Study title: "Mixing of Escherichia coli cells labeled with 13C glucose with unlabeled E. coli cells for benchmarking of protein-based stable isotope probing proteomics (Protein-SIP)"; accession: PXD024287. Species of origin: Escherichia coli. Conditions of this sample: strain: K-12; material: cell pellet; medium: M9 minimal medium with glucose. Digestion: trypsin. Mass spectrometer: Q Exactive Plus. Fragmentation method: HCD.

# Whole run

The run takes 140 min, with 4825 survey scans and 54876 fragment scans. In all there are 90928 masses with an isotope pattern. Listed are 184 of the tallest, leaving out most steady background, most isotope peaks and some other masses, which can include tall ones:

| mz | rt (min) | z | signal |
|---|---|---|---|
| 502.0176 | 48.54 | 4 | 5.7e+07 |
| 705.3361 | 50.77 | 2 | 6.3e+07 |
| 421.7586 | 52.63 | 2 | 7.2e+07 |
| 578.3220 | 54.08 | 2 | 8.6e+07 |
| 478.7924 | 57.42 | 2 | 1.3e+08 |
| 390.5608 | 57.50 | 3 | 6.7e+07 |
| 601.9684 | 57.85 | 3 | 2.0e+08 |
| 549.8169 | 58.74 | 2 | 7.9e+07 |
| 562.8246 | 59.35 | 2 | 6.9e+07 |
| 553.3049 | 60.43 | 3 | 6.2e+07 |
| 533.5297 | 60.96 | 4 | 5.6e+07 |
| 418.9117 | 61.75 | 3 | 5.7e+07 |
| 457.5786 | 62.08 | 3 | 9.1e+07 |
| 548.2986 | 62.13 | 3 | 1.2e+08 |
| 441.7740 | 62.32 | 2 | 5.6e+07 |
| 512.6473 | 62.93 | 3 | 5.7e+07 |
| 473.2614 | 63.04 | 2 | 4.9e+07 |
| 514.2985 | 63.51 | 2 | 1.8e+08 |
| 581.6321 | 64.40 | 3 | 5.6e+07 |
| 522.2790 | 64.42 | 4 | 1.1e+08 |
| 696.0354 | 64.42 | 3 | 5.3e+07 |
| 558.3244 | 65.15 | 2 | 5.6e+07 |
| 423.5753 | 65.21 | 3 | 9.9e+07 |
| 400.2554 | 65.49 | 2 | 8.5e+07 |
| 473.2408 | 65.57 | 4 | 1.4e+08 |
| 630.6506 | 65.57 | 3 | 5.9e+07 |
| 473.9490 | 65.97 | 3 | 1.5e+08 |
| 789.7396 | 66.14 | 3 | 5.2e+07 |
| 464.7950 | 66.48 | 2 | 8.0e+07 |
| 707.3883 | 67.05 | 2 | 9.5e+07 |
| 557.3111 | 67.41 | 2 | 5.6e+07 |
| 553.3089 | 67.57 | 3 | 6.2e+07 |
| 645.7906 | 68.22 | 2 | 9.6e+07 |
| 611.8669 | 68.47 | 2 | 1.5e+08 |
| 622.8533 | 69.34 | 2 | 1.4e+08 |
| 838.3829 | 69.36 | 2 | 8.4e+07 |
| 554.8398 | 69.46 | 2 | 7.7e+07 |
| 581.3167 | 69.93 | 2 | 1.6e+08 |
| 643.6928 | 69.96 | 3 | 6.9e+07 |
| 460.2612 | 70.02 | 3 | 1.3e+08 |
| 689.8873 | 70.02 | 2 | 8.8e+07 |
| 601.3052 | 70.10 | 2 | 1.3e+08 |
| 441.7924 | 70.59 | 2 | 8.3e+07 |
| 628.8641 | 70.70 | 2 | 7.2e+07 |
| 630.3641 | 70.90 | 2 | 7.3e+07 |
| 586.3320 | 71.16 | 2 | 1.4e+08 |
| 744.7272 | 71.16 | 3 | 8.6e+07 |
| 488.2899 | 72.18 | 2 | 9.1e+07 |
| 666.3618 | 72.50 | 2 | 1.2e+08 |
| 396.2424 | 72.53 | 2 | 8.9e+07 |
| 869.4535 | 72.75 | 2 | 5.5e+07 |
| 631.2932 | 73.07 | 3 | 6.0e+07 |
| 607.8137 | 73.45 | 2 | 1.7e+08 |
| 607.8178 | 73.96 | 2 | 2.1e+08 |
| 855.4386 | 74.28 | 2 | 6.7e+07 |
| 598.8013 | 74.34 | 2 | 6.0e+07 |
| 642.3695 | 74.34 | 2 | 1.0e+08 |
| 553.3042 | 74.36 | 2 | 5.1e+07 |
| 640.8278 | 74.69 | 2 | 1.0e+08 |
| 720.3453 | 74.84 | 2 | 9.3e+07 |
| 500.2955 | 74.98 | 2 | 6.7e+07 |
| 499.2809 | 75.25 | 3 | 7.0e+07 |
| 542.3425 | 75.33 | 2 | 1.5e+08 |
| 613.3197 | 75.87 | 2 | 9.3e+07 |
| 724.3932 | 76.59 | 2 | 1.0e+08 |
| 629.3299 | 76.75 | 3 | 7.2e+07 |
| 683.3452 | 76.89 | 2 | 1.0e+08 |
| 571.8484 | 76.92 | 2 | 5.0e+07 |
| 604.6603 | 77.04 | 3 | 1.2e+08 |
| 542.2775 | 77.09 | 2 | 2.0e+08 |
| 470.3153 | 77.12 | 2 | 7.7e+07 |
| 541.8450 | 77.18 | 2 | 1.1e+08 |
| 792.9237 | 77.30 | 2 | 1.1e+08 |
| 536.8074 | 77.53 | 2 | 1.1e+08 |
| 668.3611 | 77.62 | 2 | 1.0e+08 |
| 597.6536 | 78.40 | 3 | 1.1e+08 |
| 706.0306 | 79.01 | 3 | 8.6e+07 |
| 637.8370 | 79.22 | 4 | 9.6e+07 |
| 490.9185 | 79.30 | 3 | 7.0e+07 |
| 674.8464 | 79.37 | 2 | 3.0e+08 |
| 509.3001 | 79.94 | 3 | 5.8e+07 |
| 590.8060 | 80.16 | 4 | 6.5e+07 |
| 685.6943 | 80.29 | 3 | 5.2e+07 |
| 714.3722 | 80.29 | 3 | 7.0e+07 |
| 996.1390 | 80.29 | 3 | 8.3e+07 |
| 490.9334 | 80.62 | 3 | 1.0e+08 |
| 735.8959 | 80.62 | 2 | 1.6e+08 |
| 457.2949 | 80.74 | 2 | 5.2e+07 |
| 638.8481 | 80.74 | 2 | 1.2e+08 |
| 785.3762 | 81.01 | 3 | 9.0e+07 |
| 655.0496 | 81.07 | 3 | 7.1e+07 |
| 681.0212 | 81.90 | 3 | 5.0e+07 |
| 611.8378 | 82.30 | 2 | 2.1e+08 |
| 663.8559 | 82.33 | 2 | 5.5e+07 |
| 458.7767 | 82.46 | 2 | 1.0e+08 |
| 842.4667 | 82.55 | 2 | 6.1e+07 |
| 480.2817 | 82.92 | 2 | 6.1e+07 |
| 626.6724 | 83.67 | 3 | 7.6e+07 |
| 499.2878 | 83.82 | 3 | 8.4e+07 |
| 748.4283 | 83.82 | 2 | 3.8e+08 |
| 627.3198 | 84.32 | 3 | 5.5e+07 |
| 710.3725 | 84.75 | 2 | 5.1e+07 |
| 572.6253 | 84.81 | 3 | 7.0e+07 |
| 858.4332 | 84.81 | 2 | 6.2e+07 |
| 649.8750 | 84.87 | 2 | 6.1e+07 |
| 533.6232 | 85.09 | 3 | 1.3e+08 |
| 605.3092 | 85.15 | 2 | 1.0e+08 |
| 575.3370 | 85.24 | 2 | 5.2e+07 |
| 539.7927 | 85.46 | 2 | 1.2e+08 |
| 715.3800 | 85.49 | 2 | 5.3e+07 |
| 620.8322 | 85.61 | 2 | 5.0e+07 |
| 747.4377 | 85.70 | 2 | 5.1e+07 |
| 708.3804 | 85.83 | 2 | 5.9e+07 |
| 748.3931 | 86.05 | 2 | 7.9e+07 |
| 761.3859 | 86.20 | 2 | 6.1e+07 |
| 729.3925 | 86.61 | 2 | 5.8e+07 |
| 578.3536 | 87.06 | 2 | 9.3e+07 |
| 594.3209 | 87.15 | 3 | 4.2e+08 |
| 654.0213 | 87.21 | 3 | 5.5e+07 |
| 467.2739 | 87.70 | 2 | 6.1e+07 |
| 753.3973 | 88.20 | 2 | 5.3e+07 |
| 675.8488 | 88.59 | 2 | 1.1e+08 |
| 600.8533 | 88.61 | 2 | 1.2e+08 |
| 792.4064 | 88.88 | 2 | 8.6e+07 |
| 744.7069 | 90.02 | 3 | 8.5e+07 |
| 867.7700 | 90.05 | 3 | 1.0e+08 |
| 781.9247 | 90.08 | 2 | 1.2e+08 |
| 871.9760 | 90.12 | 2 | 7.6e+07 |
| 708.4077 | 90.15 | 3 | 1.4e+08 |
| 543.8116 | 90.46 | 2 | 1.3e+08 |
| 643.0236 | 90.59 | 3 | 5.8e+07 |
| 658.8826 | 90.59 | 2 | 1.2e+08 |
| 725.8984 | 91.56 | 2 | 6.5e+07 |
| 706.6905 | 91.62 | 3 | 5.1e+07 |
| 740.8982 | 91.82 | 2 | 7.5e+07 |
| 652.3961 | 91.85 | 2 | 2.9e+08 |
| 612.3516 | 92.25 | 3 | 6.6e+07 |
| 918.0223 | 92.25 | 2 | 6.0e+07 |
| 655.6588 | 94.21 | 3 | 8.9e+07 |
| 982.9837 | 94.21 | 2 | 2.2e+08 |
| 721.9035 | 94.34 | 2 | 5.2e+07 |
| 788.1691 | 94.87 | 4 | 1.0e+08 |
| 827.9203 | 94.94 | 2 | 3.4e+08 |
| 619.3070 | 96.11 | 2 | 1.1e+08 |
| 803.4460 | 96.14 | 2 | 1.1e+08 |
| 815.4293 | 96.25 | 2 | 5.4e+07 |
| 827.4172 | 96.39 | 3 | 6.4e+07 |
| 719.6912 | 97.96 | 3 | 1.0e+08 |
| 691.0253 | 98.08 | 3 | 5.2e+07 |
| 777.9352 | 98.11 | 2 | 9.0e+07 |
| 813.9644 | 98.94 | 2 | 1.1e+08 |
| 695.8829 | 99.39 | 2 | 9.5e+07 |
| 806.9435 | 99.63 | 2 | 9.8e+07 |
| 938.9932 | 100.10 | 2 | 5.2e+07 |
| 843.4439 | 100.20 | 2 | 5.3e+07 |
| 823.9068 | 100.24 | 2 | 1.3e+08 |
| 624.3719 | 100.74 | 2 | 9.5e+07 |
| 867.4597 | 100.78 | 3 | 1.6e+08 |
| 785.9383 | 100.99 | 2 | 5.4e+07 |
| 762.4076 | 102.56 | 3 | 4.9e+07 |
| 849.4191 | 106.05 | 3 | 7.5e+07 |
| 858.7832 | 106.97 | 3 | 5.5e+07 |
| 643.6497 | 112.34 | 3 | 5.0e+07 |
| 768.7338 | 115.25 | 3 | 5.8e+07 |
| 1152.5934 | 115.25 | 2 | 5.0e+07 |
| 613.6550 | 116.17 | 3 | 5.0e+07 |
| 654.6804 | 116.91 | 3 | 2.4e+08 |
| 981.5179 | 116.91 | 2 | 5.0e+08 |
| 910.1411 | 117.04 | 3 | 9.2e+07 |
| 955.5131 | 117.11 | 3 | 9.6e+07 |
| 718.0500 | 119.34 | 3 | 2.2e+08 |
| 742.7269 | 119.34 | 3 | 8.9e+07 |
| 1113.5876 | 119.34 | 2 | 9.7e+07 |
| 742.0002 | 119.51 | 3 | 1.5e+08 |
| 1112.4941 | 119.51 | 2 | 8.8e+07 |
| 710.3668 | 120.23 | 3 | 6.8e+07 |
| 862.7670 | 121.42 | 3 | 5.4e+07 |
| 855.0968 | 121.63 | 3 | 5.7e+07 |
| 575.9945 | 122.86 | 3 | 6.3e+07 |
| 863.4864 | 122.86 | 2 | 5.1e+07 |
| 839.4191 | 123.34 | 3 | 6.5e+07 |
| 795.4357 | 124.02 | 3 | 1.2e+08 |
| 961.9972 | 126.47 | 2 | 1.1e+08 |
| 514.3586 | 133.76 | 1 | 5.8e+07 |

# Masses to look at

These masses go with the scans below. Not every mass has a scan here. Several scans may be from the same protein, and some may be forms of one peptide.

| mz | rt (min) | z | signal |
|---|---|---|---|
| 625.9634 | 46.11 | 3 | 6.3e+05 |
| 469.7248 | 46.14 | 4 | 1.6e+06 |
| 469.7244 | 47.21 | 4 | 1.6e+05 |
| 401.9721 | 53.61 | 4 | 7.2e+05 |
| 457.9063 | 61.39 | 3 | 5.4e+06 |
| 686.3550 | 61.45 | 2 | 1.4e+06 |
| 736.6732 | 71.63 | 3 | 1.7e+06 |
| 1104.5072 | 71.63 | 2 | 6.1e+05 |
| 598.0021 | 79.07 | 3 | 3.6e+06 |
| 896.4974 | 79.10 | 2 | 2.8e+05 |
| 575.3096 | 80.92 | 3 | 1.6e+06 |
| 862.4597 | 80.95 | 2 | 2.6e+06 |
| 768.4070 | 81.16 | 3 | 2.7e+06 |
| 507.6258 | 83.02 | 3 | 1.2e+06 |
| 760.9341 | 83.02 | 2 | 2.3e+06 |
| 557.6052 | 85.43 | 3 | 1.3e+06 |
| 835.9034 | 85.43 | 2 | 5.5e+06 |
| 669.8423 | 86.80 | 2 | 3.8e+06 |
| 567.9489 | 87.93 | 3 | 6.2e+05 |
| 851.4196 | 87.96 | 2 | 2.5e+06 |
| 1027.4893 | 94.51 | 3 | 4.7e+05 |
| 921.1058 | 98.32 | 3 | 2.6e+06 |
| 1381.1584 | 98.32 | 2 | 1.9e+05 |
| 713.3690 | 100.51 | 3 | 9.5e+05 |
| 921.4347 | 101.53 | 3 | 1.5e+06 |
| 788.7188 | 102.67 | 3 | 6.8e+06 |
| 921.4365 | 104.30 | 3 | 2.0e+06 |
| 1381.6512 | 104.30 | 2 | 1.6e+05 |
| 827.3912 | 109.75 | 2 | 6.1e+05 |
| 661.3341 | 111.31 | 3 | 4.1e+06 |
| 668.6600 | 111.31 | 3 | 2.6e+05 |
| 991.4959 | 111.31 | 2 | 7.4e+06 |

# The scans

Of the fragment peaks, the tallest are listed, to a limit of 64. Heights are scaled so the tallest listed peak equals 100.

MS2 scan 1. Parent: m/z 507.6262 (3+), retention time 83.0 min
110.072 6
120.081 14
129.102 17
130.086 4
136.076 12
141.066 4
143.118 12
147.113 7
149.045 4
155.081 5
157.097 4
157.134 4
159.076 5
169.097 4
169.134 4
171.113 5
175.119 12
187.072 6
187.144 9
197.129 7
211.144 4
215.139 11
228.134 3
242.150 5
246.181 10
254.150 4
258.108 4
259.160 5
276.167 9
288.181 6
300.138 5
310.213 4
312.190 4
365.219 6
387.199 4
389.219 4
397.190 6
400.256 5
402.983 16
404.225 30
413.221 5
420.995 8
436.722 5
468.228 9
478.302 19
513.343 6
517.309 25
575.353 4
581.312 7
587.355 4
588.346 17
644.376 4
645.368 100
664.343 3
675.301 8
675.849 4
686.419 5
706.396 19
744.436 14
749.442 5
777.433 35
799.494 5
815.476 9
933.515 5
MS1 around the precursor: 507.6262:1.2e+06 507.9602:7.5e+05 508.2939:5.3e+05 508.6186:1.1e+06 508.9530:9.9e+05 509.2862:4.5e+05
Sequences that fit:
1. LPVPAPMAVGAIQTR (firm, 99%)
Assignments:
175.119 y1 +R
276.167 y2 +T
404.225 y3 +Q
517.309 y4 +I
259.160 y4^2+
588.346 y5 +A
645.368 y6 +G
744.436 y7 +V
815.476 y8 +A
211.144 b2 +LP
310.213 b3 +V
478.302 b5 +PA
575.353 b6 +P
706.396 b7 +M
777.433 b8 +A
933.515 b10 +VG
387.199 y3-NH3
749.442 a8
129.102 VG-CO internal
143.118 AV-CO internal
157.097 VG internal
169.097 PA internal
169.134 PV-CO internal
171.113 AV internal
197.129 PV internal
228.134 AVG internal
242.150 IQ internal
300.138 APM internal
365.219 PVPA internal
397.190 PAPM internal
468.228 PAPMA internal

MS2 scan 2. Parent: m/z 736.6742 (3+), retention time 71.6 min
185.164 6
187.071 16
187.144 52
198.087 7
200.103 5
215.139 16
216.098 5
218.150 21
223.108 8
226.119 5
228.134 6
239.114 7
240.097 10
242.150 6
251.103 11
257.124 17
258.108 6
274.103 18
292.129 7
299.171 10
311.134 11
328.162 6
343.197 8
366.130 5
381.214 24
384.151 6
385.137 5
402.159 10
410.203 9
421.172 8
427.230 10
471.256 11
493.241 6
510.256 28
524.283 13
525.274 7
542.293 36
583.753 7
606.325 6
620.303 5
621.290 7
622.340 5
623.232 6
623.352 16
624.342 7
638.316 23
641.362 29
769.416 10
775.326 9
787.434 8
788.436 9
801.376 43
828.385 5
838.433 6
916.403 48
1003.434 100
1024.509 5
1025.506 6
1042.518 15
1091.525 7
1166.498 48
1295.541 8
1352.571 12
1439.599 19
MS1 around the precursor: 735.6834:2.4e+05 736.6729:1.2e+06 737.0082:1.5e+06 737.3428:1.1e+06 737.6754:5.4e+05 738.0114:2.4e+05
Sequences that fit:
1. TLQQAVQSGEYSDYQEYAK (firm, 99%)
Assignments:
218.150 y2 +AK
381.214 y3 +Y
510.256 y4 +E
638.316 y5 +Q
801.376 y6 +Y
916.403 y7 +D
1003.434 y8 +S
1166.498 y9 +Y
583.753 y9^2+
1295.541 y10 +E
1352.571 y11 +G
1439.599 y12 +S
215.139 b2 +TL
343.197 b3 +Q
471.256 b4 +Q
542.293 b5 +A
641.362 b6 +V
769.416 b7 +Q
1042.518 b10 +SGE
620.303 y5-H2O
621.290 y5-NH3
775.326 y13-H2O^2+
524.283 b5-H2O
623.352 b6-H2O
624.342 b6-NH3
838.433 b8-H2O
1024.509 b10-H2O
187.144 a2
187.071 GE internal
198.087 QS-H2O internal
200.103 QA internal
216.098 QS internal
223.108 YS-CO internal
228.134 VQ internal
240.097 QE-H2O internal
242.150 LQ internal
251.103 YS internal
257.124 QQ internal
258.108 QE internal
274.103 SGE internal
292.129 YQ internal
299.171 QAV internal
328.162 QQA internal
366.130 YSD internal
402.159 QSGE internal
421.172 YQE internal
427.230 QQAV internal
1025.506 b10-H2O M+1

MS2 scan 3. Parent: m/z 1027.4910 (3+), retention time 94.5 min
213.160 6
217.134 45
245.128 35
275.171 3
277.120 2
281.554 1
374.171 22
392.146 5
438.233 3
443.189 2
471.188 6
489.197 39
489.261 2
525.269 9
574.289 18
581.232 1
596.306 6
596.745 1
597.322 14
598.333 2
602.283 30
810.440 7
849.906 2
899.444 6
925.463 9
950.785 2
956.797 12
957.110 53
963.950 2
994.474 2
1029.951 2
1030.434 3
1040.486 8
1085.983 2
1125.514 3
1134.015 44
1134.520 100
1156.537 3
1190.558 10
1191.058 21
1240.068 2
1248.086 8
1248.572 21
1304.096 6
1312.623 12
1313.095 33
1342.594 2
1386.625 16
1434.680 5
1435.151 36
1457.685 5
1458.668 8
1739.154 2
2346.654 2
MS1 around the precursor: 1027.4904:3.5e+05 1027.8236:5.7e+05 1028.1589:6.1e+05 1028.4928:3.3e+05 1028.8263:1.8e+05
Sequences that fit:
1. LVPFEDLPDEEVGSRELDDDTLASYQK (good, 90%)
Assignments:
275.171 y2 +QK
438.233 y3 +Y
525.269 y4 +S
596.306 y5 +A
810.440 y7 +TL
925.463 y8 +D
1040.486 y9 +D
1134.015 y20^2+
1190.558 y21^2+ +L
1248.086 y22^2+ +D
1434.680 y25^2+ +PFE
213.160 b2 +LV
1125.514 y20-NH3^2+
1304.096 y23-NH3^2+
1313.095 b24-H2O^2+
1458.668 b26-H2O^2+
374.171 PFE internal
392.146 FED internal
489.197 PFED internal
602.283 PFEDL internal
1134.520 y20^2+ M+1
1191.058 y21^2+ M+1

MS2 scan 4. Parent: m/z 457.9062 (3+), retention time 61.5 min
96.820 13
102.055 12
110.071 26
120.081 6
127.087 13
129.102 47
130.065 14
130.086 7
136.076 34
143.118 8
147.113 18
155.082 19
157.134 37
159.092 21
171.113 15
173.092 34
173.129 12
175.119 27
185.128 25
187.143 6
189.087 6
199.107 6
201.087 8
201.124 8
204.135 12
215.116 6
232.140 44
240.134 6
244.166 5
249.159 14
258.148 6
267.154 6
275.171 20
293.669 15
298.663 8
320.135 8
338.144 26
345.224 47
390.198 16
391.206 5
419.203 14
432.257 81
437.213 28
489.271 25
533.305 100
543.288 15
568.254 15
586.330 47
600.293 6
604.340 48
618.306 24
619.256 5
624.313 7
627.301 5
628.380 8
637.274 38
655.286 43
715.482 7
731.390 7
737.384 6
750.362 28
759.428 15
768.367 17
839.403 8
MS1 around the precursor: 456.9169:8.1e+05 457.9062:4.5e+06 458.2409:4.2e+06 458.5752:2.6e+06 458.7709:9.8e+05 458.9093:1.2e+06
Sequences that fit:
1. EAHVMSLATSIGR (firm, 99%)
Assignments:
175.119 y1 +R
232.140 y2 +G
345.224 y3 +I
432.257 y4 +S
533.305 y5 +T
267.154 y5^2+
604.340 y6 +A
201.087 b2 +EA
338.144 b3 +H
437.213 b4 +V
568.254 b5 +M
655.286 b6 +S
768.367 b7 +L
839.403 b8 +A
215.116 y2-NH3
258.148 y5-H2O^2+
586.330 y6-H2O
293.669 y6-H2O^2+
320.135 b3-H2O
419.203 b4-H2O
637.274 b6-H2O
750.362 b7-H2O
102.055 a1
173.092 a2
143.118 IG-CO internal
157.134 LA-CO internal
171.113 IG internal
173.129 SL-CO internal
185.128 LA internal
189.087 TS internal
201.124 SL internal
110.071 imm H
Likely co-fragmented peptide: EKPTWLEVDAGK [z=3] - y1 147.113, y2 204.135, y3 275.171, y4 390.198, y6 618.306, y7 731.390

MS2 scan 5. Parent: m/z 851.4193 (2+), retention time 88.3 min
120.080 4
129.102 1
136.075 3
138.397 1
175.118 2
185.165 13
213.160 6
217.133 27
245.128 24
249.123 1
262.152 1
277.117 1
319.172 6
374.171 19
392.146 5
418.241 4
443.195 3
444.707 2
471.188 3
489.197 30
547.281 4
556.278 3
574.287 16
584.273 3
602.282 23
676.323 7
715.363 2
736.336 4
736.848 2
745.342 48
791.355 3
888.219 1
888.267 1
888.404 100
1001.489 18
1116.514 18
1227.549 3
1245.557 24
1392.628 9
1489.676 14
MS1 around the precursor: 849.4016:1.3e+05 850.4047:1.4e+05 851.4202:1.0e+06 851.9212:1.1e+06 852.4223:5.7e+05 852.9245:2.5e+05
Sequences that fit:
1. LVPFEDLPDEEVGSR (firm, 99%)
Assignments:
175.118 y1 +R
262.152 y2 +S
319.172 y3 +G
418.241 y4 +V
547.281 y5 +E
676.323 y6 +E
791.355 y7 +D
888.404 y8 +P
444.707 y8^2+
1001.489 y9 +L
1116.514 y10 +D
1245.557 y11 +E
1392.628 y12 +F
1489.676 y13 +P
745.342 y13^2+
213.160 b2 +LV
1227.549 y11-H2O
736.336 y13-H2O^2+
185.165 a2
217.133 PF-CO internal
245.128 PF internal
249.123 FE-CO internal
277.117 FE internal
374.171 PFE internal
392.146 FED internal
489.197 PFED internal
602.282 PFEDL internal
120.080 imm F

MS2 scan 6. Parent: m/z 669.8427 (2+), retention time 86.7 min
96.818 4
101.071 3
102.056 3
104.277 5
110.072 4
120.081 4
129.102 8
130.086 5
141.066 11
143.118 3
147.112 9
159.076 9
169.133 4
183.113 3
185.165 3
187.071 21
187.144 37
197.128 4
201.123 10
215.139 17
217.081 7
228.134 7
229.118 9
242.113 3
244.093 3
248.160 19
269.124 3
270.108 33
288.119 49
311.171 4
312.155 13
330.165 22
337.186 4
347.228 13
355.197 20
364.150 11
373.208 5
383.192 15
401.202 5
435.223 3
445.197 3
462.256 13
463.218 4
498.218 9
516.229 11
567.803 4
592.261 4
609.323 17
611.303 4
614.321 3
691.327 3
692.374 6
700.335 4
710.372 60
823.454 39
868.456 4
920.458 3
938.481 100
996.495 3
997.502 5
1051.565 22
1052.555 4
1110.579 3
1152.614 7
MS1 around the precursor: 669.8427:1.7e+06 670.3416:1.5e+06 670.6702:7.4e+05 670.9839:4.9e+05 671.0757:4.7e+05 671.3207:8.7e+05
Sequences that fit:
1. ADTLDITFDVTK (firm, 99%)
Assignments:
147.112 y1 +K
248.160 y2 +T
347.228 y3 +V
462.256 y4 +D
609.323 y5 +F
710.372 y6 +T
823.454 y7 +I
938.481 y8 +D
1051.565 y9 +L
1152.614 y10 +T
187.071 b2 +AD
288.119 b3 +T
401.202 b4 +L
516.229 b5 +D
129.102 y1-H2O
130.086 y1-NH3
567.803 y10-H2O^2+
270.108 b3-H2O
383.192 b4-H2O
498.218 b5-H2O
611.303 b6-H2O
159.076 a2
373.208 a4
183.113 VT-H2O internal
187.144 TL-CO internal
197.128 TL-H2O internal
201.123 VT internal
215.139 TL internal
217.081 DT internal
229.118 LD internal
312.155 DTL-H2O internal
330.165 DTL internal
364.150 TFD internal
463.218 TFDV internal
120.081 imm F

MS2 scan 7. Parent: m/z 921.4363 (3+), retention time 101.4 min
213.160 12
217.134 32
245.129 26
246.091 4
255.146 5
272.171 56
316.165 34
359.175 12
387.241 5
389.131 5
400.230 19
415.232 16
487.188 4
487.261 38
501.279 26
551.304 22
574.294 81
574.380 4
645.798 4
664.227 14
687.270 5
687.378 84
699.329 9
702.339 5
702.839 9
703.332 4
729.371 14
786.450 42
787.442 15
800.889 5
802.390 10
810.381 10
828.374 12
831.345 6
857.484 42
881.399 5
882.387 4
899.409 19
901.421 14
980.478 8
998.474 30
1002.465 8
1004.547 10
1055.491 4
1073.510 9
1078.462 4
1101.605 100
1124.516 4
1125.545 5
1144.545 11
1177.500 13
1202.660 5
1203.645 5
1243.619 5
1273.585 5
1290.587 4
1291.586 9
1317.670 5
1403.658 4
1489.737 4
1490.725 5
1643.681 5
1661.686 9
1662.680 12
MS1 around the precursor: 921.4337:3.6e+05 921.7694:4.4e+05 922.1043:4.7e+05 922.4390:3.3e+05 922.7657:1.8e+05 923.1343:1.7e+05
Sequences that fit:
1. VLGEN(deam)GQEAVGSMGDDTPFAVLSSQPR (good, 95%)
Assignments:
272.171 y2 +PR
400.230 y3 +Q
487.261 y4 +S
574.294 y5 +S
687.378 y6 +L
786.450 y7 +V
857.484 y8 +A
1004.547 y9 +F
1101.605 y10 +P
551.304 y10^2+
1202.660 y11 +T
1317.670 y12 +D
1489.737 y14 +GD
213.160 b2 +VL
699.329 b7
828.374 b8 +E
899.409 b9 +A
998.474 b10 +V
1055.491 b11 +G
1273.585 b13 +SM
1661.686 b17
255.146 y2-NH3
881.399 b9-H2O
882.387 b9-NH3
980.478 b10-H2O
1124.516 b12-H2O
1643.681 b17-H2O
217.134 PF-CO internal
245.129 PF internal
316.165 PFA internal
389.131 GDDT internal
415.232 PFAV internal
1662.680 b17 M+1

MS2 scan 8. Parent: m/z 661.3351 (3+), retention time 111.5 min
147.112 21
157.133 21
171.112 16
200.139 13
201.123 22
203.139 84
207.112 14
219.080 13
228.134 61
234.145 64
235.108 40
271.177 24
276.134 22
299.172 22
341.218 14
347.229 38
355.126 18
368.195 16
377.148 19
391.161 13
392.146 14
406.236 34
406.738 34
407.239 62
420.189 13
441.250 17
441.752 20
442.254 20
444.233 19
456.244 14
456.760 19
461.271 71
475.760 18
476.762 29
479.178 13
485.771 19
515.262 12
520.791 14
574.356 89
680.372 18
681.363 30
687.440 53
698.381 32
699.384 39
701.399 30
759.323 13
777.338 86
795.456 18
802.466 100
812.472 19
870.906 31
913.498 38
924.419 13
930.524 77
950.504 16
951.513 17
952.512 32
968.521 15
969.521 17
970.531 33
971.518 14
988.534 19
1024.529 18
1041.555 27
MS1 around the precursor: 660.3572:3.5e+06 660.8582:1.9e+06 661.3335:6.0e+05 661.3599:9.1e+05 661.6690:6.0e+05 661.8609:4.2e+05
Sequences that fit:
1. IGGASFEDFQQDLLNLSK (firm, 99%)
Assignments:
147.112 y1 +K
234.145 y2 +S
347.229 y3 +L
461.271 y4 +N
574.356 y5 +L
687.440 y6 +L
802.466 y7 +D
930.524 y8 +Q
171.112 b2 +IG
228.134 b3 +G
299.172 b4 +A
777.338 b8
913.498 y8-NH3
456.760 y8-H2O^2+
1041.555 y9-NH3
520.791 y9-H2O^2+
368.195 b5-H2O
515.262 b6-H2O
759.323 b8-H2O
200.139 a3
271.177 a4
201.123 LS internal
207.112 SF-CO internal
235.108 SF internal
276.134 FQ internal
341.218 LLN internal
391.161 DFQ internal
392.146 FED internal
456.244 DLLN internal
479.178 SFED internal

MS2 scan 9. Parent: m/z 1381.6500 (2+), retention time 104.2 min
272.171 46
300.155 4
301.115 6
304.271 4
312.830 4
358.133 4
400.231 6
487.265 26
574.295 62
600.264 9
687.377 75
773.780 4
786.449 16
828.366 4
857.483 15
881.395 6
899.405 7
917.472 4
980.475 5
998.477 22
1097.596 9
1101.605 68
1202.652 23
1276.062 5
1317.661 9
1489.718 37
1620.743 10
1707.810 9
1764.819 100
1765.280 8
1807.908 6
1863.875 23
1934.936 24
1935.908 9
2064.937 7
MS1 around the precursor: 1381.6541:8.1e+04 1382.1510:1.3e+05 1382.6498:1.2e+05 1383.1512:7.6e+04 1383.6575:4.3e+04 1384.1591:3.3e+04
The same neutral mass as scan 7, at another charge, but 3 min later. The peaks in common include scan 7's y5, y6, y7, y8, y10, y11, y12 and y14.
Sequences that fit:
1. VLGEN(deam)GQEAVGSMGDDTPFAVLSSQPR (good, 85%)
Assignments:
272.171 y2 +PR
400.231 y3 +Q
487.265 y4 +S
574.295 y5 +S
687.377 y6 +L
786.449 y7 +V
857.483 y8 +A
1101.605 y10 +PF
1202.652 y11 +T
1317.661 y12 +D
1489.718 y14 +GD
1620.743 y15 +M
1707.810 y16 +S
1764.819 y17 +G
1863.875 y18 +V
1934.936 y19 +A
828.366 b8
899.405 b9 +A
998.477 b10 +V
881.395 b9-H2O
980.475 b10-H2O
300.155 LGE internal
301.115 N(deam)GQ internal

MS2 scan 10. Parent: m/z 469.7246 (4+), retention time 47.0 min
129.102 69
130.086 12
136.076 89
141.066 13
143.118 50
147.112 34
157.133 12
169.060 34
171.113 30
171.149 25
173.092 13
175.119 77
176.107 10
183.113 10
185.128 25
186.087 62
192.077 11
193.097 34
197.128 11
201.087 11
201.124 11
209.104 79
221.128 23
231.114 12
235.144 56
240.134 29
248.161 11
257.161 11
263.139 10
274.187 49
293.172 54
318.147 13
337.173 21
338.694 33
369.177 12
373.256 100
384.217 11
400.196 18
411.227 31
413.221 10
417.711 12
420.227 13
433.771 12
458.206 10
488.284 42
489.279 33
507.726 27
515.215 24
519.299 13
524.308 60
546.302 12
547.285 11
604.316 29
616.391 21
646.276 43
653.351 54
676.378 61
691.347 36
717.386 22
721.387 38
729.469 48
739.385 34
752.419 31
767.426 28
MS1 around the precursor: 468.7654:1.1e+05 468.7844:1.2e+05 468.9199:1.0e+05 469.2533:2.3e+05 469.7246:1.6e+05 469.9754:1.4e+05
Sequences that fit:
1. YVHGGEYHAYNPDVVR (firm, 99%)
Assignments:
175.119 y1 +R
274.187 y2 +V
373.256 y3 +V
488.284 y4 +D
293.172 y5^2+ +P
263.139 b2 +YV
400.196 b3 +H
507.726 b9^2+
646.276 b11^2+ +YN
257.161 y2-NH3
235.144 a2
411.227 PDVV internal
136.076 imm Y

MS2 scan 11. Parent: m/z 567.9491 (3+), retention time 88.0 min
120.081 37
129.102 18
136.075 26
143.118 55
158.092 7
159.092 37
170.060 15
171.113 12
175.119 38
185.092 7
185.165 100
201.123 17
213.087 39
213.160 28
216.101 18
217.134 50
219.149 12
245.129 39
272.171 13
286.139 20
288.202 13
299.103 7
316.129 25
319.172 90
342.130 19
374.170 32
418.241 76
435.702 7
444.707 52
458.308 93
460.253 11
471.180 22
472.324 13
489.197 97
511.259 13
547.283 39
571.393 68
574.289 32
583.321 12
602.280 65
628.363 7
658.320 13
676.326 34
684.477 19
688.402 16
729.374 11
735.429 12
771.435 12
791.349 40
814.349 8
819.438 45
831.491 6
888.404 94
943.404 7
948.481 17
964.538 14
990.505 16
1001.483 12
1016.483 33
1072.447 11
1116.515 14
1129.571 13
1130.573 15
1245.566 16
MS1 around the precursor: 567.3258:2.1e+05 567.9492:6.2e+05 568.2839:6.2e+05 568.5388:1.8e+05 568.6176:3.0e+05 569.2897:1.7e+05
The same neutral mass as scan 5, at another charge and at about the same time. The peaks in common include that scan's y5, y6, y7, y8, y8^2+, y9, y10 and y11.
Sequences that fit:
1. LVPFEDLPDEEVGSR (firm, 99%)
Assignments:
175.119 y1 +R
319.172 y3 +GS
418.241 y4 +V
547.283 y5 +E
676.326 y6 +E
791.349 y7 +D
888.404 y8 +P
444.707 y8^2+
1001.483 y9 +L
1116.515 y10 +D
1245.566 y11 +E
213.160 b2 +LV
158.092 y1-NH3
658.320 y6-H2O
435.702 y8-H2O^2+
185.165 a2
286.139 EVG internal
342.130 PDE internal
374.170 PFE internal
489.197 PFED internal
602.280 PFEDL internal
120.081 imm F
Likely co-fragmented peptide: KGELTVDDSAIIGIIR [z=3] - y2 288.202, y4 458.308, y5 571.393, b6 628.363, y6 684.477, b10 1016.483, b11 1129.571

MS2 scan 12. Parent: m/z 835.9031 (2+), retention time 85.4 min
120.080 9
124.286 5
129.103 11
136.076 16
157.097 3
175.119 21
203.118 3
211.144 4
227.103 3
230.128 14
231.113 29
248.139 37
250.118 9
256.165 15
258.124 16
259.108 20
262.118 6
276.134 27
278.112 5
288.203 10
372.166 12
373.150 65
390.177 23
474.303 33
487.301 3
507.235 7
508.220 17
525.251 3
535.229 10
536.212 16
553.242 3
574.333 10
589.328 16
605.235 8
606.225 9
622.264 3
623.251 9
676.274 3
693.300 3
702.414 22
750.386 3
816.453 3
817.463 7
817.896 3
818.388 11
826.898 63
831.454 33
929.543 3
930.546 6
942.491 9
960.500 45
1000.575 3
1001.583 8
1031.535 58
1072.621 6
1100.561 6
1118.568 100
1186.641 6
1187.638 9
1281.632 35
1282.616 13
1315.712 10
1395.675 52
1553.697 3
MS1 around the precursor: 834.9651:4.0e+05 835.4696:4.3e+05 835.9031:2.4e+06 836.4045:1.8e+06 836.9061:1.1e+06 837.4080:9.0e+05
Sequences that fit:
1. QFNYSAEELDSVIR (firm, 99%)
Assignments:
175.119 y1 +R
288.203 y2 +I
474.303 y4 +SV
589.328 y5 +D
702.414 y6 +L
831.454 y7 +E
960.500 y8 +E
1031.535 y9 +A
1118.568 y10 +S
1281.632 y11 +Y
1395.675 y12 +N
276.134 b2 +QF
390.177 b3 +N
553.242 b4 +Y
942.491 y8-H2O
1100.561 y10-H2O
258.124 b2-H2O
259.108 b2-NH3
372.166 b3-H2O
373.150 b3-NH3
535.229 b4-H2O
536.212 b4-NH3
622.264 b5-H2O
623.251 b5-NH3
693.300 b6-H2O
248.139 a2
826.898 p-H2O^2+
250.118 NY-CO internal
262.118 FN internal
278.112 NY internal
120.080 imm F
136.076 imm Y
Likely co-fragmented peptide: GVVVQDAALLESGAAIR [z=2] - b2 157.097, b3 256.165, y5 487.301, y6 574.333, y8 816.453, y9 929.543, y10 1000.575, y12 1186.641

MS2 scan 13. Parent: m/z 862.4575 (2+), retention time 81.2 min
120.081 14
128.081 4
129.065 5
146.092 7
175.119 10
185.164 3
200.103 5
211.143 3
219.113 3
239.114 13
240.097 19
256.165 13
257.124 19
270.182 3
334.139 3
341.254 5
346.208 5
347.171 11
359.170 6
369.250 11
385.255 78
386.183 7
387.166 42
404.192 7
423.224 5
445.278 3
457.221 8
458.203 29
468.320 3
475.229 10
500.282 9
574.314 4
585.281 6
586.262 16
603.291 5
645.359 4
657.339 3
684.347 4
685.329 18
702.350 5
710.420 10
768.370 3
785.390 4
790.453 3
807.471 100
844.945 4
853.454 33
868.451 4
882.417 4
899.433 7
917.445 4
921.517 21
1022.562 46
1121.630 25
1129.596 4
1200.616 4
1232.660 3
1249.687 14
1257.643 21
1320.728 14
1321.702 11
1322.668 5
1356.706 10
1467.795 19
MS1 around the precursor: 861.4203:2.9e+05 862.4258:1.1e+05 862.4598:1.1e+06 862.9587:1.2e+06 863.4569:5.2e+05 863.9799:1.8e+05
Sequences that fit:
1. QQFAQVTNPPIDPLR (firm, 99%)
Assignments:
175.119 y1 +R
385.255 y3 +PL
500.282 y4 +D
710.420 y6 +PI
807.471 y7 +P
921.517 y8 +N
1022.562 y9 +T
1121.630 y10 +V
1249.687 y11 +Q
1320.728 y12 +A
1467.795 y13 +F
257.124 b2 +QQ
404.192 b3 +F
475.229 b4 +A
603.291 b5 +Q
702.350 b6 +V
917.445 b8 +TN
790.453 y7-NH3
1232.660 y11-NH3
239.114 b2-H2O
240.097 b2-NH3
386.183 b3-H2O
387.166 b3-NH3
457.221 b4-H2O
458.203 b4-NH3
585.281 b5-H2O
586.262 b5-NH3
684.347 b6-H2O
685.329 b6-NH3
785.390 b7-H2O
899.433 b8-H2O
853.454 p-H2O^2+
200.103 AQ internal
211.143 PI internal
219.113 FA internal
347.171 QFA internal
423.224 PPID internal
120.081 imm F
Likely co-fragmented peptide: VGVIVGAEQQVAEVAQK [z=2] - b3 256.165, y3 346.208, b4 369.250, y4 445.278, b5 468.320, y6 645.359, y11 1200.616, y12 1257.643, y13 1356.706

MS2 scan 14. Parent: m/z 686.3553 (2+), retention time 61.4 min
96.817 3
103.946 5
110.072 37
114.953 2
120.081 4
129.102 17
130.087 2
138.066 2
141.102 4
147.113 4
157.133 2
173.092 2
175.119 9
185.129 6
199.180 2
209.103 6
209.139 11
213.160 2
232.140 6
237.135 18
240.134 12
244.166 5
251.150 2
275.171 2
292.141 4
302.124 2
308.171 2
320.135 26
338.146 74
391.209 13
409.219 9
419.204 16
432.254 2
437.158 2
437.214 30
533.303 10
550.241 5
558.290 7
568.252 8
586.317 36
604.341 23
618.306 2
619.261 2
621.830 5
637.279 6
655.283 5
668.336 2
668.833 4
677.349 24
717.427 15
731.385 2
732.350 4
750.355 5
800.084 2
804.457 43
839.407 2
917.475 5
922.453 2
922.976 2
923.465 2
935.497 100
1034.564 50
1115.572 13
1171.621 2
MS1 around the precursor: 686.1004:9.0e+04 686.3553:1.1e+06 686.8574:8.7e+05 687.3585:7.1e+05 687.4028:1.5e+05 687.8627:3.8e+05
Same neutral mass as scan 4, in a different charge state and at about the same time. Recurring here: that scan's b5, b6, b8, y1, y2, y4, y5 and y6.
Sequences that fit:
1. EAHVMSLATSIGR (firm, 99%)
Assignments:
175.119 y1 +R
232.140 y2 +G
432.254 y4 +SI
533.303 y5 +T
604.341 y6 +A
717.427 y7 +L
804.457 y8 +S
935.497 y9 +M
1034.564 y10 +V
1171.621 y11 +H
586.317 y11^2+
621.830 y12^2+ +A
338.146 b3 +EAH
437.214 b4 +V
568.252 b5 +M
655.283 b6 +S
839.407 b8 +LA
320.135 b3-H2O
419.204 b4-H2O
550.241 b5-H2O
637.279 b6-H2O
750.355 b7-H2O
173.092 a2
409.219 a4
677.349 p-H2O^2+
157.133 LA-CO internal
185.129 LA internal
209.103 AH internal
209.139 HV-CO internal
237.135 HV internal
308.171 AHV internal
110.072 imm H

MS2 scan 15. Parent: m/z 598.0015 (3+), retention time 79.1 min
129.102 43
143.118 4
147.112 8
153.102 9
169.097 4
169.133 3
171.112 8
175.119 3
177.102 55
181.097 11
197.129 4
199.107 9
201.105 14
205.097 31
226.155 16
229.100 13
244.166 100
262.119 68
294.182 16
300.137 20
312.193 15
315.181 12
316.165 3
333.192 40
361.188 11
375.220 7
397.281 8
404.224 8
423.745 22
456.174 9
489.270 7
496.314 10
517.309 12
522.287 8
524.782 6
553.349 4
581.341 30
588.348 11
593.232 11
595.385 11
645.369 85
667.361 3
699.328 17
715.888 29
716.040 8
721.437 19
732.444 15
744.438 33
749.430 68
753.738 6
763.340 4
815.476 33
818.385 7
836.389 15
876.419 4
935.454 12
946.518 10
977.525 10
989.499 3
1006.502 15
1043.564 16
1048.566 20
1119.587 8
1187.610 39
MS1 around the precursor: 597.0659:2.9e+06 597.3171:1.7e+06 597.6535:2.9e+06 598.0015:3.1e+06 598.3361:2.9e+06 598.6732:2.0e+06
Compared with scan 1, this peptide measures about 271.13 Da heavier. Shared peaks include scan 1's y1, y3, y4, y5, y6, y7 and y8. Moved by the same mass: scan 1's b3 to 581.341 (b5 here), b5 to 749.430 (b7 here), b7 to 977.525 (b9 here), b8 to 1048.566 (b10 here).
Sequences that fit:
1. DRLPVPAPMAVGAIQTR (firm, 99%)
Assignments:
175.119 y1 +R
404.224 y3 +QT
517.309 y4 +I
588.348 y5 +A
645.369 y6 +G
744.438 y7 +V
815.476 y8 +A
946.518 y9 +M
1043.564 y10 +P
522.287 y10^2+
581.341 b5
749.430 b7 +PA
375.220 b7^2+
423.745 b8^2+ +P
977.525 b9 +M
489.270 b9^2+
1048.566 b10 +A
524.782 b10^2+
553.349 a5
721.437 a7
294.182 PVP internal
300.137 APM internal
Likely co-fragmented peptide: GFGVPTLIAVHPENDPK [z=3] - y1 147.112, b2 205.097, y2 244.166, b3 262.119, b4 361.188, y6 699.328, y7 836.389, y8 935.454, y9 1006.502, y10 1119.587

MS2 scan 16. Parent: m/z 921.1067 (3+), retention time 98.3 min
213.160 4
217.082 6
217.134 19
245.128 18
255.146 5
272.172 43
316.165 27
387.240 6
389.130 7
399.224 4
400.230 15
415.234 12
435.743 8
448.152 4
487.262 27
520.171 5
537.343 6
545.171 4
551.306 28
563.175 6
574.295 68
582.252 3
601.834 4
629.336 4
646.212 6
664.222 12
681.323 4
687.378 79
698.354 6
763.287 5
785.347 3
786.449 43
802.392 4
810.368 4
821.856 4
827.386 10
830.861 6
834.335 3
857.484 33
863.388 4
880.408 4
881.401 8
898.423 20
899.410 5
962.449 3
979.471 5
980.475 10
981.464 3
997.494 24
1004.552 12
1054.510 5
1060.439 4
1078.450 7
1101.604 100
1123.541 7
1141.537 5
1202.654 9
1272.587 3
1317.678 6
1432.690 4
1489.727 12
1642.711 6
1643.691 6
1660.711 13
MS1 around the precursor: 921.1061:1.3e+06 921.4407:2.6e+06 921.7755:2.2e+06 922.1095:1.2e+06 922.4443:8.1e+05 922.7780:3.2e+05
Against scan 9, the neutral mass is about 0.99 Da lighter. The peaks in common include scan 9's y5, y6, y7, y8, y10, y11, y12 and y14. Moved by the same mass: scan 9's b8 to 827.386, b9 to 898.423, b10 to 997.494.
Sequences that fit:
1. VLGENGQEAVGSMGDDTPFAVLSSQPR (firm, 99%)
Assignments:
272.172 y2 +PR
400.230 y3 +Q
487.262 y4 +S
574.295 y5 +S
687.378 y6 +L
786.449 y7 +V
857.484 y8 +A
1004.552 y9 +F
1101.604 y10 +P
551.306 y10^2+
1202.654 y11 +T
601.834 y11^2+
1317.678 y12 +D
1489.727 y14 +GD
213.160 b2 +VL
399.224 b4 +GE
827.386 b8
898.423 b9 +A
997.494 b10 +V
1054.510 b11 +G
1141.537 b12 +S
1272.587 b13 +M
1660.711 b17
255.146 y2-NH3
681.323 b7-NH3
810.368 b8-NH3
880.408 b9-H2O
881.401 b9-NH3
980.475 b10-NH3
1123.541 b12-H2O
1642.711 b17-H2O
1643.691 b17-NH3
217.082 DT internal
217.134 PF-CO internal
245.128 PF internal
316.165 PFA internal
389.130 GDDT internal
415.234 PFAV internal

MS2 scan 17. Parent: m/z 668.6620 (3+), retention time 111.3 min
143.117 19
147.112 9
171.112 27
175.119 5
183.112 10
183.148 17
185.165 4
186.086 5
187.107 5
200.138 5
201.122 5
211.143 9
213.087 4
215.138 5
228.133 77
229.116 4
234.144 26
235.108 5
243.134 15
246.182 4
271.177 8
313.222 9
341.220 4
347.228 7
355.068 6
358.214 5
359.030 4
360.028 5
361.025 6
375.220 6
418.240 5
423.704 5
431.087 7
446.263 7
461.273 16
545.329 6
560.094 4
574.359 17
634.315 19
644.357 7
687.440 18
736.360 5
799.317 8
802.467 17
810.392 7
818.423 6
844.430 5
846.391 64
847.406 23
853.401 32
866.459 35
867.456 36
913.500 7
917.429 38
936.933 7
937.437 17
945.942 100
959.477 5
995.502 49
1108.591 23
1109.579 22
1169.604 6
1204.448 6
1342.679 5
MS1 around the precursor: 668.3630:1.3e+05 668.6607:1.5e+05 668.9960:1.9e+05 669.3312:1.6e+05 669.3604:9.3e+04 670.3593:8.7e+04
Against scan 8, the neutral mass is about 21.98 Da heavier. Recurring here: that scan's b3, y1, y2, y3, y4, y5, y6 and y7. Shifted by that mass: that scan's b8 to 799.317.
Sequences that fit:
1. IGGASFEDFQQDLLNLSK plus a sodium ion in place of a proton (+21.982 Da), site not determined (good, 90%)
Assignments:
147.112 y1 +K
234.144 y2 +S
347.228 y3 +L
461.273 y4 +N
574.359 y5 +L
687.440 y6 +L
802.467 y7 +D
1342.679 y11
736.360 y12^2+ +E
853.401 y14^2+ +SF
917.429 y16^2+ +GA
945.942 y17^2+ +G
171.112 b2 +IG
228.133 b3 +G
799.317 b8
913.500 y8-NH3
936.933 y17-H2O^2+
937.437 y17-NH3^2+
143.117 a2
200.138 a3
183.112 LS-H2O internal
186.086 GGA internal
201.122 LS internal
229.116 DL internal
235.108 SF internal
341.220 LLN internal

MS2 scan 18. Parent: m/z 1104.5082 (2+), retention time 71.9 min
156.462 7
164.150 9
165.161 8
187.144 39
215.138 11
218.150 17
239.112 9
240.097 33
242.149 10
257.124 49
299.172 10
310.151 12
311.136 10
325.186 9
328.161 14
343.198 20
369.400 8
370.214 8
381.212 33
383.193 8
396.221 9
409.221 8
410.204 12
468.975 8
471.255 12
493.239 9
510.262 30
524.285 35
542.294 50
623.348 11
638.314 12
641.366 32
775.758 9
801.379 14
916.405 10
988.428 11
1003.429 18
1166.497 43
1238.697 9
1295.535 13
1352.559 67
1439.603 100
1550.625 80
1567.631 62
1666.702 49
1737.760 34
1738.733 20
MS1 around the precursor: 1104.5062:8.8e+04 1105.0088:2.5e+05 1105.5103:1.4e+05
Same neutral mass as scan 2, at another charge and at about the same time. Recurring here: that scan's y5, y6, y7, y8, y9, y10, y11 and y12.
Sequences that fit:
1. TLQQAVQSGEYSDYQEYAK (firm, 99%)
Assignments:
218.150 y2 +AK
381.212 y3 +Y
510.262 y4 +E
638.314 y5 +Q
801.379 y6 +Y
916.405 y7 +D
1003.429 y8 +S
1166.497 y9 +Y
1295.535 y10 +E
1352.559 y11 +G
1439.603 y12 +S
1567.631 y13 +Q
1666.702 y14 +V
1737.760 y15 +A
215.138 b2 +TL
343.198 b3 +Q
471.255 b4 +Q
542.294 b5 +A
641.366 b6 +V
1550.625 y13-NH3
988.428 y17-H2O^2+
325.186 b3-H2O
524.285 b5-H2O
623.348 b6-H2O
187.144 a2
242.149 LQ internal
257.124 QQ internal
299.172 QAV internal
328.161 QQA internal

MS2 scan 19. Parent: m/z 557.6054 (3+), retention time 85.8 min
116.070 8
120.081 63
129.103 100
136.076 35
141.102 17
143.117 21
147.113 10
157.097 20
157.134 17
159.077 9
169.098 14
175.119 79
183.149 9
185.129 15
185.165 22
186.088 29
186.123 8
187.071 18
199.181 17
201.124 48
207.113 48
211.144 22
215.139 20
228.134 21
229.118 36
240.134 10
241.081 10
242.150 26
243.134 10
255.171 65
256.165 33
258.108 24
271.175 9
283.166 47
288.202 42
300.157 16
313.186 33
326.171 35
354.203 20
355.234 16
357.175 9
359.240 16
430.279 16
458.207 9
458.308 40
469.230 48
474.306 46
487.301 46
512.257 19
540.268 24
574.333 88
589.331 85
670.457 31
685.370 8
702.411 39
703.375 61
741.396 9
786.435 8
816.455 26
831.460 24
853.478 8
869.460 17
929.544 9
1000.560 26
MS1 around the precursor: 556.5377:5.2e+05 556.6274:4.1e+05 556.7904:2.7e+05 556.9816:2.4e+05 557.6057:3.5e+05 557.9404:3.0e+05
The same neutral mass as scan 12, in a different charge state and at about the same time. Shared peaks include that scan's y1, y2, y4, y5, y6 and y7.
Sequences that fit:
1. QFNYSAEELDSVIR (good, 90%)
Assignments:
175.119 y1 +R
288.202 y2 +I
474.306 y4 +SV
589.331 y5 +D
702.411 y6 +L
831.460 y7 +E
271.175 y2-NH3
120.081 imm F
136.076 imm Y

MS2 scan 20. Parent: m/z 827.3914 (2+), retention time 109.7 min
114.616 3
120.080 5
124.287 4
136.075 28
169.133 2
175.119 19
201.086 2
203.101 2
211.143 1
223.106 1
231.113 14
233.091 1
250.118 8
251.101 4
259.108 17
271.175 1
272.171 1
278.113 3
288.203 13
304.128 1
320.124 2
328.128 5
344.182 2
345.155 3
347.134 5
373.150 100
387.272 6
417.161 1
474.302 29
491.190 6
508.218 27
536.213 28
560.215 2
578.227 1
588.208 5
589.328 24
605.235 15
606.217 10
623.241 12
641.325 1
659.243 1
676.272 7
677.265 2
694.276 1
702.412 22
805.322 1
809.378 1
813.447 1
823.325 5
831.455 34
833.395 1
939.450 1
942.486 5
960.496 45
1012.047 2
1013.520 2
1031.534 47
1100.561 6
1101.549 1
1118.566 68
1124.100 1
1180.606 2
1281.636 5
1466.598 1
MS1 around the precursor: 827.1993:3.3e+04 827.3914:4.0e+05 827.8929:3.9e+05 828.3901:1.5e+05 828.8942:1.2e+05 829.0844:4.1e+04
Compared with scan 12, the neutral mass is about 17.02 Da lighter. The peaks in common include scan 12's y4, y5, y6, y7, y8, y9, y10 and y11. Moved by the same mass: scan 12's b2 to 259.108, b3 to 373.150, b4 to 536.213.
Sequences that fit:
1. (pyro)-QFNYSAEELDSVIR (firm, 99%)
Assignments:
175.119 y1 +R
288.203 y2 +I
387.272 y3 +V
474.302 y4 +S
589.328 y5 +D
702.412 y6 +L
831.455 y7 +E
960.496 y8 +E
1031.534 y9 +A
1118.566 y10 +S
1281.636 y11 +Y
259.108 b2 +(pyro)-QF
373.150 b3 +N
536.213 b4 +Y
623.241 b5 +S
694.276 b6 +A
823.325 b7 +E
271.175 y2-NH3
813.447 y7-H2O
942.486 y8-H2O
1013.520 y9-H2O
1100.561 y10-H2O
1101.549 y10-NH3
605.235 b5-H2O
606.217 b5-NH3
676.272 b6-H2O
231.113 a2
345.155 a3
508.218 a4
201.086 AE internal
223.106 YS-CO internal
233.091 YS-H2O internal
250.118 NY-CO internal
251.101 YS internal
278.113 NY internal
417.161 SAEE internal
120.080 imm F
136.075 imm Y

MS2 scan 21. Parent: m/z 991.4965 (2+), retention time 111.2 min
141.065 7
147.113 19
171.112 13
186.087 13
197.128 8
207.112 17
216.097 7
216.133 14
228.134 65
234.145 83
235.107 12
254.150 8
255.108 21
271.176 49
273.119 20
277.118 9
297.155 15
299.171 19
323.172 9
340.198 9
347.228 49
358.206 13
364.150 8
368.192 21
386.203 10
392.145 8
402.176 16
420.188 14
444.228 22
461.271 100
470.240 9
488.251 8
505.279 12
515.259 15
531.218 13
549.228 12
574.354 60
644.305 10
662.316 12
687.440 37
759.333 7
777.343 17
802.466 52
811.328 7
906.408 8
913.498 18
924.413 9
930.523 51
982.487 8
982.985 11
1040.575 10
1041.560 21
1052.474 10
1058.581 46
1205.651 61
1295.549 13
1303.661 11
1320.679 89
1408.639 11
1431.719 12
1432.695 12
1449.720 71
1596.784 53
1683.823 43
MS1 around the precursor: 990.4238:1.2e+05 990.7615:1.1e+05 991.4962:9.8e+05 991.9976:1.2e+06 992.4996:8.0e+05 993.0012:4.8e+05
The same neutral mass as scan 8, at another charge and at about the same time. The peaks in common include that scan's y1, y2, y3, y4, y5, y6, y7 and y8.
Sequences that fit:
1. IGGASFEDFQQDLLNLSK (firm, 99%)
Assignments:
147.113 y1 +K
234.145 y2 +S
347.228 y3 +L
461.271 y4 +N
574.354 y5 +L
687.440 y6 +L
802.466 y7 +D
930.523 y8 +Q
1058.581 y9 +Q
1205.651 y10 +F
1320.679 y11 +D
1449.720 y12 +E
1596.784 y13 +F
1683.823 y14 +S
171.112 b2 +IG
228.134 b3 +G
299.171 b4 +A
386.203 b5 +S
662.316 b7 +FE
777.343 b8 +D
924.413 b9 +F
1052.474 b10 +Q
1295.549 b12 +QD
1408.639 b13 +L
216.133 y2-H2O
913.498 y8-NH3
1040.575 y9-H2O
1041.560 y9-NH3
1303.661 y11-NH3
1431.719 y12-H2O
1432.695 y12-NH3
368.192 b5-H2O
515.259 b6-H2O
644.305 b7-H2O
759.333 b8-H2O
271.176 a4
358.206 a5
982.487 p-H2O^2+
982.985 p-NH3^2+
186.087 GGA internal
207.112 SF-CO internal
216.097 GAS internal
235.107 SF internal
273.119 GGAS internal
277.118 FE internal
364.150 SFE internal
392.145 FED internal

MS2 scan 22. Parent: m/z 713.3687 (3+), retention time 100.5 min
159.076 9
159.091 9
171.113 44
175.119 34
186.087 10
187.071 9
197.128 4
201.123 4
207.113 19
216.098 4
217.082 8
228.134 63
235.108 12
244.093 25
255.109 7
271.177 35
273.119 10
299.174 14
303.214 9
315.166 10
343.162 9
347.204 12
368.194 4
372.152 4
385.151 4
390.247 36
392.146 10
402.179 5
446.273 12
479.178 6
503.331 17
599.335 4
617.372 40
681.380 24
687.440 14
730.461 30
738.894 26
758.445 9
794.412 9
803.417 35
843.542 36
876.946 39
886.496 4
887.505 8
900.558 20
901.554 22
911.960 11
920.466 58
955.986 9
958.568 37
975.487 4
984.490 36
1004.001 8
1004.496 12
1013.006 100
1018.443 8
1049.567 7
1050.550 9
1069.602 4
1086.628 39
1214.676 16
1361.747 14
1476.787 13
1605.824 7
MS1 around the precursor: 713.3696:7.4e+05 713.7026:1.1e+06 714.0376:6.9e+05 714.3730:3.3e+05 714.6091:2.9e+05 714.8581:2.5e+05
Relative to scan 8, this peptide measures about 156.10 Da heavier. Shared peaks include scan 8's b2, b3 and b4. Moved by the same mass: that scan's y1 to 303.214 (y2 here), y2 to 390.247 (y3 here), y3 to 503.331 (y4 here), y4 to 617.372 (y5 here), y5 to 730.461 (y6 here).
Sequences that fit:
1. IGGASFEDFQQDLLNLSKR (firm, 99%)
Assignments:
175.119 y1 +R
303.214 y2 +K
390.247 y3 +S
503.331 y4 +L
617.372 y5 +N
730.461 y6 +L
843.542 y7 +L
958.568 y8 +D
1086.628 y9 +Q
1214.676 y10 +Q
1361.747 y11 +F
681.380 y11^2+
1476.787 y12 +D
738.894 y12^2+
1605.824 y13 +E
803.417 y13^2+
876.946 y14^2+ +F
920.466 y15^2+ +S
955.986 y16^2+ +A
984.490 y17^2+ +G
1013.006 y18^2+ +G
171.113 b2 +IG
228.134 b3 +G
299.174 b4 +A
1069.602 y9-NH3
599.335 y10-NH3^2+
794.412 y13-H2O^2+
911.960 y15-NH3^2+
975.487 y17-H2O^2+
1004.001 y18-H2O^2+
1004.496 y18-NH3^2+
368.194 b5-H2O
271.177 a4
159.076 AS internal
186.087 GGA internal
201.123 LS internal
207.113 SF-CO internal
216.098 GAS internal
235.108 SF internal
273.119 GGAS internal
315.166 NLS internal
372.152 QQD internal
392.146 FED internal
479.178 SFED internal
Likely co-fragmented peptide: DAGVMAASWAQYQAQDALIK [z=3] - b2 187.071, b3 244.093, b4 343.162, y7 758.445, y8 886.496, y9 1049.567

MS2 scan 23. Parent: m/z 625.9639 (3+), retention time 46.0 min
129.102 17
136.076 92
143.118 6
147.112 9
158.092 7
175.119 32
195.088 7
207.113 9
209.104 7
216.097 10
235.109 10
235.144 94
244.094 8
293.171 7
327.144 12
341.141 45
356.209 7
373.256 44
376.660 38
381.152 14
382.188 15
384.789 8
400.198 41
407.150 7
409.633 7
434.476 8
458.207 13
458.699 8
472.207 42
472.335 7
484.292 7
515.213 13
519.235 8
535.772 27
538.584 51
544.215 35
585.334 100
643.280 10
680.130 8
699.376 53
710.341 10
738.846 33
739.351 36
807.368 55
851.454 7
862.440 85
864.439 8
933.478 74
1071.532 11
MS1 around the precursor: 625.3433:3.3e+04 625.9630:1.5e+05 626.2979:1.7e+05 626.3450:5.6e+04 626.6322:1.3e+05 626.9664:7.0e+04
Same neutral mass as scan 10, in a different charge state. The peaks in common include scan 10's b3, y1, y3 and y5^2+.
Sequences that fit:
1. YVHGGEYHAYNPDVVR (firm, 99%)
Assignments:
175.119 y1 +R
373.256 y3 +VV
585.334 y5 +PD
293.171 y5^2+
699.376 y6 +N
862.440 y7 +Y
933.478 y8 +A
535.772 y9^2+ +H
710.341 y12^2+ +GEY
738.846 y13^2+ +G
807.368 y14^2+ +H
538.584 y14^3+
400.198 b3 +YVH
643.280 b6 +GGE
472.207 b8^2+ +YH
158.092 y1-NH3
382.188 b3-H2O
235.144 a2
195.088 HG internal
207.113 AY-CO internal
209.104 HA internal
235.109 AY internal
244.094 GGE internal
381.152 HGGE internal
136.076 imm Y
739.351 y13^2+ M+1

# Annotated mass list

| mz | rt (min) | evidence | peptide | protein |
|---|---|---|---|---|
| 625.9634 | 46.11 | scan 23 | YVHGGEYHAYNPDVVR | gltB |
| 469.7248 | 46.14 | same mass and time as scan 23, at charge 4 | YVHGGEYHAYNPDVVR | gltB |
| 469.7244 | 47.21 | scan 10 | YVHGGEYHAYNPDVVR | gltB |
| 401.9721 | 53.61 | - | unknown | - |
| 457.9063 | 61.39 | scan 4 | EAHVMSLATSIGR | gltB |
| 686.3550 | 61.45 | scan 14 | EAHVMSLATSIGR | gltB |
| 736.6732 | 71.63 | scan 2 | TLQQAVQSGEYSDYQEYAK | gltB |
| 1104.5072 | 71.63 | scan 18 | TLQQAVQSGEYSDYQEYAK | gltB |
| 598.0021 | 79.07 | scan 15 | DRLPVPAPMAVGAIQTR | gltB |
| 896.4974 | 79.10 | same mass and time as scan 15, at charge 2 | DRLPVPAPMAVGAIQTR | gltB |
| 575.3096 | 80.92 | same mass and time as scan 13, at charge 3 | QQFAQVTNPPIDPLR | gltB |
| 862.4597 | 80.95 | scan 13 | QQFAQVTNPPIDPLR | gltB |
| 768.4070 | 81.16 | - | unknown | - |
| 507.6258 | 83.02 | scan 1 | LPVPAPMAVGAIQTR | gltB |
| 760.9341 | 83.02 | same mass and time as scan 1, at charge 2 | LPVPAPMAVGAIQTR | gltB |
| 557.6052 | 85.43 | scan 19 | QFNYSAEELDSVIR | gltB |
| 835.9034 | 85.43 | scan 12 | QFNYSAEELDSVIR | gltB |
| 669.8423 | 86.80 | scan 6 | ADTLDITFDVTK | gltB |
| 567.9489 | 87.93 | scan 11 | LVPFEDLPDEEVGSR | gltB |
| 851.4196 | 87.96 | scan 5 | LVPFEDLPDEEVGSR | gltB |
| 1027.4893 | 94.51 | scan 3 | LVPFEDLPDEEVGSRELDDDTLASYQK | gltB |
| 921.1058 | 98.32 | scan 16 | VLGENGQEAVGSMGDDTPFAVLSSQPR | gltB |
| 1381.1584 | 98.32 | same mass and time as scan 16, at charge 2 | VLGENGQEAVGSMGDDTPFAVLSSQPR | gltB |
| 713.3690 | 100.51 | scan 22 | IGGASFEDFQQDLLNLSKR | gltB |
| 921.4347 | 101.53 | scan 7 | VLGEN(deam)GQEAVGSMGDDTPFAVLSSQPR | gltB |
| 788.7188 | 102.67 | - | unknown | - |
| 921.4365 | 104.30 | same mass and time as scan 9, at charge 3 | VLGEN(deam)GQEAVGSMGDDTPFAVLSSQPR | gltB |
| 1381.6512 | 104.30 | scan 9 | VLGEN(deam)GQEAVGSMGDDTPFAVLSSQPR | gltB |
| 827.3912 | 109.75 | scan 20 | (pyro)-QFNYSAEELDSVIR | gltB |
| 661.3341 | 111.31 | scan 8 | IGGASFEDFQQDLLNLSK | gltB |
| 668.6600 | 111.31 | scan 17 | IGGASFEDFQQDLLNLSK with a sodium ion in place of a proton (+21.982 Da); the site is not settled | gltB |
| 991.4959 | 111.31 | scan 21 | IGGASFEDFQQDLLNLSK | gltB |

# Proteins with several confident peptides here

- Scans 1, 2, 3, 4, 5, 6, 7, 8, 9, 10, 11, 12, 13, 14, 15, 16, 17, 18, 19, 20, 21, 22 and 23: 13 peptides of Glutamate synthase [NADPH] large chain (gltB, P09831). These scans cover residues 433-500, 508-535, 575-586, 621-637, 752-770 and 786-820 of its 1486 residues.